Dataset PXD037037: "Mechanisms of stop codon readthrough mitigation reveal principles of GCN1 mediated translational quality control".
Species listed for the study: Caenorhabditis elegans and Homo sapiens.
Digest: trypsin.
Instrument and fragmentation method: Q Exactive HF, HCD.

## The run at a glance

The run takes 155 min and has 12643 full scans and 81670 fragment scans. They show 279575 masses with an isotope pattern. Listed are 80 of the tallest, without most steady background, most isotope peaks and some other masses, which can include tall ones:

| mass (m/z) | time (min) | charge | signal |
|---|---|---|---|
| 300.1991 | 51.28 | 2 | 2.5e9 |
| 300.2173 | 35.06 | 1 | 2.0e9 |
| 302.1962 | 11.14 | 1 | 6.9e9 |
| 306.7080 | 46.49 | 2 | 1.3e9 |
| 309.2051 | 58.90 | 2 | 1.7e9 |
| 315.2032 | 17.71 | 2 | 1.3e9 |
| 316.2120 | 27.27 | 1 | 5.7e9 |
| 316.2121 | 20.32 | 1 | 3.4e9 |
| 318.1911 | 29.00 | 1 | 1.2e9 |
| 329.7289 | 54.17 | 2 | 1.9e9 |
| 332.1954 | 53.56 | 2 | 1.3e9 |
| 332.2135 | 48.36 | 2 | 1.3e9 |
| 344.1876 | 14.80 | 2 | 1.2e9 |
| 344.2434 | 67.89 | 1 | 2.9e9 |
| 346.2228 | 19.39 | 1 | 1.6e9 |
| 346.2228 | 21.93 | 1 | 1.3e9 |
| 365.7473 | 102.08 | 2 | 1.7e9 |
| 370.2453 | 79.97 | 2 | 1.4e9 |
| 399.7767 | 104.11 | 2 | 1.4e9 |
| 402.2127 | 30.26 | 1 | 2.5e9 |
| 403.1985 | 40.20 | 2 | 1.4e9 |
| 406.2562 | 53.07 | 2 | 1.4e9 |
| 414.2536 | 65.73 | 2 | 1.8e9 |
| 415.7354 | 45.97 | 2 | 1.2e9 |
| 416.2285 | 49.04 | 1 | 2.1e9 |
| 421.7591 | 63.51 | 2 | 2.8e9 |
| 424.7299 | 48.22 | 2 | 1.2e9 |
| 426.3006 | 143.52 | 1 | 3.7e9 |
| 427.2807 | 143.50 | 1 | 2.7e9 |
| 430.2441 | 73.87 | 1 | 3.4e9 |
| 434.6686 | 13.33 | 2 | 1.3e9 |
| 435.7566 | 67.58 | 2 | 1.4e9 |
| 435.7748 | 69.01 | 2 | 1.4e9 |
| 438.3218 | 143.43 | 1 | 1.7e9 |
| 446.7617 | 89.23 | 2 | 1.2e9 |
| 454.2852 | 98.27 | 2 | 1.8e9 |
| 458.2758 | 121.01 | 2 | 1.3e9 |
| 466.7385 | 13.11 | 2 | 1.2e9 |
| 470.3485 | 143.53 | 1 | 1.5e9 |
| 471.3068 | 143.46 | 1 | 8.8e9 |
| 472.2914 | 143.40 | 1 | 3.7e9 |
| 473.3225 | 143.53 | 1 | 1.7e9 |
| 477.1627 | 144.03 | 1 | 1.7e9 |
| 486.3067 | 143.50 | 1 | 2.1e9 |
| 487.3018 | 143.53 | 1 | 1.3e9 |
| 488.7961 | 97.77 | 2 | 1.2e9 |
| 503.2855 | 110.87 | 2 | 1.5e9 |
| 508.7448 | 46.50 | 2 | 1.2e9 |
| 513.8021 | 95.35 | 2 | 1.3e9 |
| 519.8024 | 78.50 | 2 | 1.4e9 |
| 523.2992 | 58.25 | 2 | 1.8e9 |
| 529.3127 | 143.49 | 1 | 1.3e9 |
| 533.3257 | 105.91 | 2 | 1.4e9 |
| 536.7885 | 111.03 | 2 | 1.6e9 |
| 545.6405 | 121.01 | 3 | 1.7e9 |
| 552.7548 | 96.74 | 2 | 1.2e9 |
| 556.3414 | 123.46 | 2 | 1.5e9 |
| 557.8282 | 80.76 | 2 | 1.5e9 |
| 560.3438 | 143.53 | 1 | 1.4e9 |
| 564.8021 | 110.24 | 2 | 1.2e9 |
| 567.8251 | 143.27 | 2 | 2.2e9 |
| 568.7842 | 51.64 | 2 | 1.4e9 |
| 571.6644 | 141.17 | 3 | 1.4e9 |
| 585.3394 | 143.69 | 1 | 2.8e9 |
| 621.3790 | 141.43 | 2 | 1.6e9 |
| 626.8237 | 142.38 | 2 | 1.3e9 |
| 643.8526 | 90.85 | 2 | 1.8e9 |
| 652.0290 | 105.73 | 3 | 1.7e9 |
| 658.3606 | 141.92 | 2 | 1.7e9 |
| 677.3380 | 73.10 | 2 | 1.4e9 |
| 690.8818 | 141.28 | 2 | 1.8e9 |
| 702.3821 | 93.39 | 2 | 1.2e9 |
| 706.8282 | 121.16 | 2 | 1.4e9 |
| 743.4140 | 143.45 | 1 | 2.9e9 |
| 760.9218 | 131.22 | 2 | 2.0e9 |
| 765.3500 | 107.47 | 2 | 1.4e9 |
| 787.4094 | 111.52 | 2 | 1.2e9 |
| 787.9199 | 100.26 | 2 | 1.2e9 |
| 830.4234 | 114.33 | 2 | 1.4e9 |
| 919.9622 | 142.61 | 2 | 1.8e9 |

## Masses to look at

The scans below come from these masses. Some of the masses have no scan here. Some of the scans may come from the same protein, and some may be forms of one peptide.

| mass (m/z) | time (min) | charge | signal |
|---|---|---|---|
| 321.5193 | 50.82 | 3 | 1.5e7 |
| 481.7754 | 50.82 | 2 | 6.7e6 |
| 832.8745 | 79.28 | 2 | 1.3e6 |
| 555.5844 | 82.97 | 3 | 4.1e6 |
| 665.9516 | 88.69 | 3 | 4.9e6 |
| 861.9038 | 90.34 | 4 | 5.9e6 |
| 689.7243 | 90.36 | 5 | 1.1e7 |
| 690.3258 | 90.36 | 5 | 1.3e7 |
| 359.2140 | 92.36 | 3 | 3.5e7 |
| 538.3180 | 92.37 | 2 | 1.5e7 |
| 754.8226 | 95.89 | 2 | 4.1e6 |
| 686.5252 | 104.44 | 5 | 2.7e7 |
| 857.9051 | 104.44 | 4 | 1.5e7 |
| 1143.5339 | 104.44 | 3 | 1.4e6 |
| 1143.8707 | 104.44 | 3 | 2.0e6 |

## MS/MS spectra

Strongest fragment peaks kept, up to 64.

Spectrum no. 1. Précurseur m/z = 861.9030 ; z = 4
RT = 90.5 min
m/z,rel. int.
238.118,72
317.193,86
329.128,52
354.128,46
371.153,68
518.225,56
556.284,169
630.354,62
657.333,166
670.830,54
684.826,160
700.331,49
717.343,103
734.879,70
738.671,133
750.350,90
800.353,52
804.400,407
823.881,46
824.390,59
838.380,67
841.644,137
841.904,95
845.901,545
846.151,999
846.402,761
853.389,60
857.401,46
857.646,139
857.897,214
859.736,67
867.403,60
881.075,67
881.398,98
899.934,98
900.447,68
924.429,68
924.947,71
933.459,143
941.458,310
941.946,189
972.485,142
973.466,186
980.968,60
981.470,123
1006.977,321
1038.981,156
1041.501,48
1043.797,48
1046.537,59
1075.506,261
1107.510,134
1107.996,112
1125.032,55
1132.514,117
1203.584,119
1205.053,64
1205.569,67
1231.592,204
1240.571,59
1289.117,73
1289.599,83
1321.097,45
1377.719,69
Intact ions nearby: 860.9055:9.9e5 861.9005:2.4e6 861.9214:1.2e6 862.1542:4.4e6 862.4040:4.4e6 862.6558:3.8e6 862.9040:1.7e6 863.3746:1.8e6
Peak labels: 317.19 y3; 329.13 internal-PAC(cam); 556.28 b5; 630.35 y6; 657.33 b6; 684.83 b12++; 734.88 y13++; 738.67 y19+++; 750.35 b13++; 800.35 b20+++; 804.40 b7; 823.88 b14++; 845.90 parent-CH4SO++++; 846.15 parent-CH4SO++++ M+1; 846.40 parent-CH4SO++++ M+2; 857.40 parent-H2O++++; 857.65 parent-NH3++++; 857.90 parent-NH3++++ M+1; 881.08 y23+++; 899.93 y16++; 933.46 y9; 941.46 y17-CH4SO++; 972.49 b9; 973.47 y17++; 1006.98 y18-CH4SO++; 1038.98 y18++; 1046.54 y10; 1075.51 y19-CH4SO++; 1107.51 y19++; 1132.51 b10; 1231.59 b11; 1321.10 y23++
Best candidate: RANVDTFPAC(cam)VHMM(ox)SNEREHLSSEALEAAR (prob. 85%); else other (prob. 15%)
Protein: Large ribosomal subunit protein uL16 (rpl-10L, Q09533)

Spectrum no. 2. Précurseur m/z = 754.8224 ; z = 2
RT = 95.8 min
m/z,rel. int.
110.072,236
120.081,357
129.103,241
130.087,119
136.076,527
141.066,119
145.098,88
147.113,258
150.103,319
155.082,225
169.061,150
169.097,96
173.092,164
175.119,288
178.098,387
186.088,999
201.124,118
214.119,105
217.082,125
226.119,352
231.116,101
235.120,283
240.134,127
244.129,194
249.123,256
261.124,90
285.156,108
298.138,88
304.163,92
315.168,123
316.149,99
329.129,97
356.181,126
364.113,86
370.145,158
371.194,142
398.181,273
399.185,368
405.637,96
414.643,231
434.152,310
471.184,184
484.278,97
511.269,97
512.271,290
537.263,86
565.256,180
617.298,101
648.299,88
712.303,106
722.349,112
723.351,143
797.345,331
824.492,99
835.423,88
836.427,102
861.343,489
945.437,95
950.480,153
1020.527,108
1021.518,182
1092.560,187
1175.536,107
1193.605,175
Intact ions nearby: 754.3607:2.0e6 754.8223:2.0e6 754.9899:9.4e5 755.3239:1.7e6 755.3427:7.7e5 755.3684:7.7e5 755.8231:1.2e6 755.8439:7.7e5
Peak labels: 110.07 imm H; 120.08 imm F; 169.06 b2-NH3; 186.09 b2; 285.16 b3; 298.14 internal-VDT-H2O; 316.15 internal-VDT; 329.13 internal-PAC(cam); 434.15 y3; 565.26 internal-PAC(cam)VH; 648.30 b6; 797.35 y7-CH4SO; 861.34 y7
Best candidate: ANVDTFPAC(cam)VHM(ox)M (prob. 45%); else other (prob. 55%)
Protein: Large ribosomal subunit protein uL16 (rpl-10L, Q09533), if the peptide is right

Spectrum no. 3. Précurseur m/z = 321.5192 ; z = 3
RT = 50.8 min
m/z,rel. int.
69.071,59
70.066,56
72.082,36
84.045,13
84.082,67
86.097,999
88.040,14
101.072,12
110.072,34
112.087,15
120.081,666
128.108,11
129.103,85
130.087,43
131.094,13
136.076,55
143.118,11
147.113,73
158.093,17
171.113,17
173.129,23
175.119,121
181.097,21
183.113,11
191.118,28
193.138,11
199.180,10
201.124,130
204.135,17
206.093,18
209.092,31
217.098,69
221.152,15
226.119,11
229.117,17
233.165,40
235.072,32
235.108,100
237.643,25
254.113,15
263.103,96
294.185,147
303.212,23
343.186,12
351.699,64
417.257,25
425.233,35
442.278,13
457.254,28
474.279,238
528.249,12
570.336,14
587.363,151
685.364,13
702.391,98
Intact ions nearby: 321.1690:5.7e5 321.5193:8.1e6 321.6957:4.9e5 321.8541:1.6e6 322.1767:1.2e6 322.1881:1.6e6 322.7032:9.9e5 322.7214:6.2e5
Peak labels: 84.08 imm K-NH3; 86.10 imm L/I; 88.04 imm D; 112.09 imm R-NH3; 120.08 imm F; 143.12 internal-LG-CO; 158.09 y1-NH3; 171.11 internal-LG; 175.12 y1; 201.12 internal-DL-CO; 229.12 internal-DL; 233.17 a2; 235.11 internal-FD-CO; 237.64 y4++; 263.10 internal-FD; 294.19 y5++; 303.21 y2; 343.19 y6-NH3++; 351.70 y6++; 417.26 y3; 425.23 y7++; 457.25 y4-NH3; 474.28 y4; 570.34 y5-NH3; 587.36 y5; 685.36 y6-NH3; 702.39 y6
Best candidate: IFDLGNKR (prob. 99%)
Protein: Large ribosomal subunit protein uL16 (rpl-10L, Q09533)

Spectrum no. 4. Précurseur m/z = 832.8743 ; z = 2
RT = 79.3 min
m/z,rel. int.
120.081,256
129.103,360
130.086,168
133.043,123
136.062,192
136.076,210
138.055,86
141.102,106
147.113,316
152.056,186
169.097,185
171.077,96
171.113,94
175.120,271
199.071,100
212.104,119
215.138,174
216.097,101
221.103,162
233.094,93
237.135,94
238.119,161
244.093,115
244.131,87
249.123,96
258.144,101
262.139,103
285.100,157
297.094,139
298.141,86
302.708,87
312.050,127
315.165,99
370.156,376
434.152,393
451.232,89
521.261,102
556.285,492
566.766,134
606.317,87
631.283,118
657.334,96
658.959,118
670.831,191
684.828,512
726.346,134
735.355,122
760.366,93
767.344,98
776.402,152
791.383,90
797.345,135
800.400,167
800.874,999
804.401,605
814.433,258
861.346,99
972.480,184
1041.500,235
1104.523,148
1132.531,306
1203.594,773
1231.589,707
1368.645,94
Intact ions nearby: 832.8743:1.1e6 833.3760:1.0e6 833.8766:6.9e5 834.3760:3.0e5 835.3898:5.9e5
Against scan 1, the neutral mass is about 1779.85 Da lighter. The peaks in common include scan 1's b5, b6, b7, b9, b10, b11 and b12++.
Peak labels: 120.08 imm F; 133.04 imm C(cam); 233.09 y2-CH4SO; 297.09 y2; 370.16 y3-CH4SO; 434.15 y3; 451.23 b8++; 556.29 b5; 566.77 b10++; 657.33 b6; 684.83 b12++; 776.40 a7; 797.35 y7-CH4SO; 800.87 parent-CH4SO++; 804.40 b7; 861.35 y7; 972.48 b9; 1104.52 a10; 1132.53 b10; 1203.59 a11; 1231.59 b11; 1368.65 b12
Best candidate: RANVDTFPAC(cam)VHM(ox)M (prob. 95%)
Protein: Large ribosomal subunit protein uL16 (rpl-10L, Q09533)

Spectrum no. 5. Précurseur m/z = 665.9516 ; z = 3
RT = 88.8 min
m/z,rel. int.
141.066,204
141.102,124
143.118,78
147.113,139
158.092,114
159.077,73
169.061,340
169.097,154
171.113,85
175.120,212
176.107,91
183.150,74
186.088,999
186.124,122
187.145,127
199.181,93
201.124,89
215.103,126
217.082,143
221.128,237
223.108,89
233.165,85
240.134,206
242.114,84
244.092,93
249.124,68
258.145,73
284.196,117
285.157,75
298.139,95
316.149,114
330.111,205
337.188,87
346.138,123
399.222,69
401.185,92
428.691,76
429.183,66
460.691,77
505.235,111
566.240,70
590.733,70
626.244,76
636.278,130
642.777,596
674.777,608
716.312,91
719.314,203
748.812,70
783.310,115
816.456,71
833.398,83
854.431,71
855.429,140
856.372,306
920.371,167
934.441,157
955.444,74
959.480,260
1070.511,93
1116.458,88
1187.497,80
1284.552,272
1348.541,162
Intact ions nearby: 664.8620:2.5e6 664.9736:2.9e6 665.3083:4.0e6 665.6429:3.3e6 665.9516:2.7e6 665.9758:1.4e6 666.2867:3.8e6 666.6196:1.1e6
Peak labels: no assignments
Best candidate: no peptide assigned

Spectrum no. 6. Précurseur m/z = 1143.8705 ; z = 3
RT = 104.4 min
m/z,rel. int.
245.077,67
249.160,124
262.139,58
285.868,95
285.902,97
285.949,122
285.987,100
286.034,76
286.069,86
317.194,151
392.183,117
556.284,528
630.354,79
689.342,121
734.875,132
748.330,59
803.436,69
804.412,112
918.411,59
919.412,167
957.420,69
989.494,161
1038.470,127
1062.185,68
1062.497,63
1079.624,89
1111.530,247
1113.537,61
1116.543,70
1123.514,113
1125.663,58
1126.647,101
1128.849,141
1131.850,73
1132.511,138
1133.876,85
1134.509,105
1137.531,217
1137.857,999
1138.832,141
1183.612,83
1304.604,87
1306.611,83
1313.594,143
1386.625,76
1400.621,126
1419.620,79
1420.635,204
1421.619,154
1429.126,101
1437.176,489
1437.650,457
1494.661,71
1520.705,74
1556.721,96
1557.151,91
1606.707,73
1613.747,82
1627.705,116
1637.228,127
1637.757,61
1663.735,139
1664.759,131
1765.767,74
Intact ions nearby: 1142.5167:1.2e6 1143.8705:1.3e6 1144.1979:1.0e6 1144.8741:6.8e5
Peak labels: 317.19 y3; 556.28 b5; 630.35 y6; 734.88 y13++; 804.41 b7; 1123.51 b19++; 1132.51 b10; 1137.53 parent-H2O+++; 1137.86 parent-NH3+++; 1183.61 y11; 1304.60 y23-NH3++; 1386.63 y24++; 1437.18 y25++; 1494.66 y26++; 1556.72 b27++
Best candidate: RANVDTFPAC(cam)VHMMSNEREHLSSEALEAAR picked at isotope +1 (prob. 65%); else RANVDTFPAC(cam)VHMMSN(deam)EREHLSSEALEAAR (prob. 25%)
Either deamidation, or the instrument picked a heavier isotope.
Protein: Large ribosomal subunit protein uL16 (rpl-10L, Q09533)

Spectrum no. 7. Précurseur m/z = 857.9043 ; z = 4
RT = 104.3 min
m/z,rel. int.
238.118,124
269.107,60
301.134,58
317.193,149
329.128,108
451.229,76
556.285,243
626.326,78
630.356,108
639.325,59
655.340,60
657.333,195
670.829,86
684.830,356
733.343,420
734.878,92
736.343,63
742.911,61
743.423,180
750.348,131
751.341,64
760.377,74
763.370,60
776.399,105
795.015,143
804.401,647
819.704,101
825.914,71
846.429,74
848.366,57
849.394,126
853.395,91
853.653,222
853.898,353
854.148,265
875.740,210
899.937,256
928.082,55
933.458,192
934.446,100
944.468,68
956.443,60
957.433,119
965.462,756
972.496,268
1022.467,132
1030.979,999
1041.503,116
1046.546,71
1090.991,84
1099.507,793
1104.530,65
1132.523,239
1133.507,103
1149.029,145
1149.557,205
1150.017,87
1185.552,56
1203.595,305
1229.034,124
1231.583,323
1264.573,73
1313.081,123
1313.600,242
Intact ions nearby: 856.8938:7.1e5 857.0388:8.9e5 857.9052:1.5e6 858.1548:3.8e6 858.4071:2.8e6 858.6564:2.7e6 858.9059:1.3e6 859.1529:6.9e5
Compared with scan 1, the neutral mass is about 15.99 Da lighter. Recurring here: scan 1's b12++, b13++, y3, y6, y9, y10, y13++ and y16++. Moved by the same mass, divided by the ion's charge: that scan's b20+++ to 795.02, y17++ to 965.46, y18++ to 1030.98, y19++ to 1099.51, y19+++ to 733.34.
Peak labels: 269.11 internal-HM; 317.19 y3; 329.13 internal-PAC(cam); 451.23 b8++; 556.29 b5; 630.36 y6; 639.33 b6-H2O; 657.33 b6; 684.83 b12++; 733.34 y19+++; 734.88 y13++; 750.35 b13++; 776.40 a7; 795.02 b20+++; 804.40 b7; 819.70 y21+++; 846.43 y8; 853.40 parent-H2O++++; 853.65 parent-NH3++++; 853.90 parent-NH3++++ M+1; 854.15 parent-NH3++++ M+2; 875.74 y23+++; 899.94 y16++; 933.46 y9; 956.44 y17-H2O++; 957.43 b25+++; 965.46 y17++; 972.50 b9; 1022.47 y18-NH3++; 1030.98 y18++; 1046.55 y10; 1090.99 y19-NH3++; 1099.51 y19++; 1104.53 a10; 1132.52 b10; 1149.03 y20++; 1203.60 a11; 1231.58 b11; 1264.57 y22++; 1313.08 y23++
Best candidate: RANVDTFPAC(cam)VHMMSNEREHLSSEALEAAR (prob. 99%)
Protein: Large ribosomal subunit protein uL16 (rpl-10L, Q09533)

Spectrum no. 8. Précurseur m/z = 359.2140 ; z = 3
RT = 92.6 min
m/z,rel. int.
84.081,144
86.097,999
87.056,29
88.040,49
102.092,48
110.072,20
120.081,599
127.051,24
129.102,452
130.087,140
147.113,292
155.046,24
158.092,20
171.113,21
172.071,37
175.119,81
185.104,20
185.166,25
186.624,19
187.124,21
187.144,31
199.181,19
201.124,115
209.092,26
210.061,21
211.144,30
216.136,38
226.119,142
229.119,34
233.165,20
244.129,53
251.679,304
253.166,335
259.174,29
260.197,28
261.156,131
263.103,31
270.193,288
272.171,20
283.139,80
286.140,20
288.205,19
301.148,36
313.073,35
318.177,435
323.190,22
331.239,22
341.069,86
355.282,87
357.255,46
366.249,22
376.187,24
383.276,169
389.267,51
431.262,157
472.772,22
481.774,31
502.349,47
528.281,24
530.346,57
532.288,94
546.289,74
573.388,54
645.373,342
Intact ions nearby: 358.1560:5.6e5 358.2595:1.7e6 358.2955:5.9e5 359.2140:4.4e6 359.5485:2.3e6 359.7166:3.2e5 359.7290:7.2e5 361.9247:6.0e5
Peak labels: 84.08 imm K-NH3; 86.10 imm L/I; 87.06 imm N; 88.04 imm D; 120.08 imm F; 129.10 y1-H2O; 130.09 y1-NH3; 147.11 y1; 171.11 internal-LG; 172.07 internal-GN; 201.12 internal-DL-CO; 216.14 y4++; 229.12 internal-DL; 244.13 y2-NH3; 253.17 b2-NH3; 261.16 y2; 263.10 internal-FD; 270.19 b2; 286.14 internal-DLG; 301.15 y3-NH3; 318.18 y3; 323.19 b5++; 355.28 a3; 366.25 b3-NH3; 376.19 internal-IFD; 383.28 b3; 431.26 y4; 472.77 y8-H2O++; 481.77 y8++; 502.35 a4; 528.28 y5-H2O; 530.35 b4; 532.29 internal-RIFD; 546.29 y5; 645.37 b5
Best candidate: IRIFDLGNK (prob. 99%)
Protein: Large ribosomal subunit protein uL16 (rpl-10L, Q09533)

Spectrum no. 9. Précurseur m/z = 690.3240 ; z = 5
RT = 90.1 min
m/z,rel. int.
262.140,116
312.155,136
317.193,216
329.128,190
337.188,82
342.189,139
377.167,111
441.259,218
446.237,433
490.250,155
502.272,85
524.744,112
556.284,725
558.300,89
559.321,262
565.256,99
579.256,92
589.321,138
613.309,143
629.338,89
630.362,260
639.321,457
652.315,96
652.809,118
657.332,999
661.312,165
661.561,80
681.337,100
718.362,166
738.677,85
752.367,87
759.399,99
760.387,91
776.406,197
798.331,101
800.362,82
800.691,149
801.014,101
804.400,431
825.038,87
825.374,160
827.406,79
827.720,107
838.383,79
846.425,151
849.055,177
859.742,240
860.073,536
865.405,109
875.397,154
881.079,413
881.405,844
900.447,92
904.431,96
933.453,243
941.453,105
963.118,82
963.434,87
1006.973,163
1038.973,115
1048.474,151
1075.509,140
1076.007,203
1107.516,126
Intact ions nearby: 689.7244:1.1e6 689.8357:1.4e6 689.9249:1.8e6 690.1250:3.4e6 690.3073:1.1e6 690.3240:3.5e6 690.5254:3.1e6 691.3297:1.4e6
Peak labels: 317.19 y3; 329.13 internal-PAC(cam); 342.19 b3; 441.26 b4; 446.24 y4; 490.25 y13+++; 556.28 b5; 559.32 y5; 565.26 internal-PAC(cam)VH; 629.34 a6; 630.36 y6; 639.32 b6-H2O; 657.33 b6; 738.68 y19+++; 759.40 y7; 776.41 a7; 800.36 b20+++; 800.69 b20+++ M+1; 804.40 b7; 825.04 y21+++; 825.37 y21+++ M+1; 846.43 y8; 881.08 y23+++; 881.41 y23+++ M+1; 933.45 y9; 1006.97 y18-CH4SO++; 1038.97 y18++; 1075.51 y19-CH4SO++; 1076.01 y19-CH4SO++ M+1; 1107.52 y19++
Best candidate: RANVDTFPAC(cam)VHMM(ox)SNEREHLSSEALEAAR picked at isotope +3 (prob. 45%); else RANVDTFPAC(cam)VHM(ox)MSNEREHLSSEALEAAR picked at isotope +3 (prob. 40%); else RANVDTFPAC(cam)VHMM(ox)SN(deam)EREHLSSEALEAAR picked at isotope +2 (prob. 5%)
Protein: Large ribosomal subunit protein uL16 (rpl-10L, Q09533)

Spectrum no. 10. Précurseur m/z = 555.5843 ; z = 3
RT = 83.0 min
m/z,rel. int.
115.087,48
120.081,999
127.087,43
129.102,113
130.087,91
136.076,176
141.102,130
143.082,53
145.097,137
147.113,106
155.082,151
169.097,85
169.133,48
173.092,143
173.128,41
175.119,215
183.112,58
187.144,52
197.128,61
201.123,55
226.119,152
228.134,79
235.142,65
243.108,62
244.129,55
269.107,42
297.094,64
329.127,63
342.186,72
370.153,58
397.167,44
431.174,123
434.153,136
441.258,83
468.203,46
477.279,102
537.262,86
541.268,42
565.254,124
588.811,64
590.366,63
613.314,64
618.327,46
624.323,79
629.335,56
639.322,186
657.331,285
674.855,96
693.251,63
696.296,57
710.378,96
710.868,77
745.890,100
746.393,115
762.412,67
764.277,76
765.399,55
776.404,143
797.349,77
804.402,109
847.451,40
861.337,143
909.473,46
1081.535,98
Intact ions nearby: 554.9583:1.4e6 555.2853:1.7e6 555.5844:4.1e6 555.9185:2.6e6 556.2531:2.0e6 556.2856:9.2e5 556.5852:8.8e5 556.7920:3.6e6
The same neutral mass as scan 4, at another charge, but 4 min later. Shared peaks include that scan's b6, b7, y2, y3 and y7.
Peak labels: 120.08 imm F; 297.09 y2; 329.13 internal-PAC(cam); 342.19 b3; 370.15 y3-CH4SO; 397.17 internal-C(cam)VH; 431.17 y7++; 434.15 y3; 441.26 b4; 468.20 internal-AC(cam)VH; 565.25 internal-PAC(cam)VH; 629.34 a6; 639.32 b6-H2O; 657.33 b6; 693.25 y5; 764.28 y6; 776.40 a7; 804.40 b7; 861.34 y7
Best candidate: RANVDTFPAC(cam)VHM(ox)M (prob. 70%); else RANVDTFPAC(cam)VHMM(ox) (prob. 25%)
These differ only in where the modification sits.
Protein: Large ribosomal subunit protein uL16 (rpl-10L, Q09533)

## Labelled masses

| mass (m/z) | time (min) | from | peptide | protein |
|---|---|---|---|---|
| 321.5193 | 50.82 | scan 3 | IFDLGNKR | rpl-10L |
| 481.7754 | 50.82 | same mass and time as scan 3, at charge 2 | IFDLGNKR | rpl-10L |
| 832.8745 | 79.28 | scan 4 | RANVDTFPAC(cam)VHM(ox)M | rpl-10L |
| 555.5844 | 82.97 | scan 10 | RANVDTFPAC(cam)VHM(ox)M (site uncertain) | rpl-10L |
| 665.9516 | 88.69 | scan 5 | unlabelled | - |
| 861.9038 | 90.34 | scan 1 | RANVDTFPAC(cam)VHMM(ox)SNEREHLSSEALEAAR | rpl-10L |
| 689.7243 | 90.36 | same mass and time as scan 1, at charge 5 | RANVDTFPAC(cam)VHMM(ox)SNEREHLSSEALEAAR | rpl-10L |
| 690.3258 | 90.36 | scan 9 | RANVDTFPAC(cam)VHMM(ox)SNEREHLSSEALEAAR picked at isotope +3 (modification uncertain) | rpl-10L |
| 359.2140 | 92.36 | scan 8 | IRIFDLGNK | rpl-10L |
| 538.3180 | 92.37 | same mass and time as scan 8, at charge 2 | IRIFDLGNK | rpl-10L |
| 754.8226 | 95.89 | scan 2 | ANVDTFPAC(cam)VHM(ox)M (only a guess) | rpl-10L, if the peptide is right |
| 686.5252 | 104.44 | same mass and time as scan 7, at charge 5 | RANVDTFPAC(cam)VHMMSNEREHLSSEALEAAR | rpl-10L |
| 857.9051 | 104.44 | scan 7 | RANVDTFPAC(cam)VHMMSNEREHLSSEALEAAR | rpl-10L |
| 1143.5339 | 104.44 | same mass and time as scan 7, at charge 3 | RANVDTFPAC(cam)VHMMSNEREHLSSEALEAAR | rpl-10L |
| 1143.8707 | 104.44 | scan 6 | RANVDTFPAC(cam)VHMMSNEREHLSSEALEAAR picked at isotope +1 (uncertain) | rpl-10L |

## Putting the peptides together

- Scans 1, 3, 4, 6, 7, 8, 9 and 10: 4 peptides of Large ribosomal subunit protein uL16 (rpl-10L, Q09533). These scans cover residues 31-69 of its 214 residues. Scan 2 may belong here too.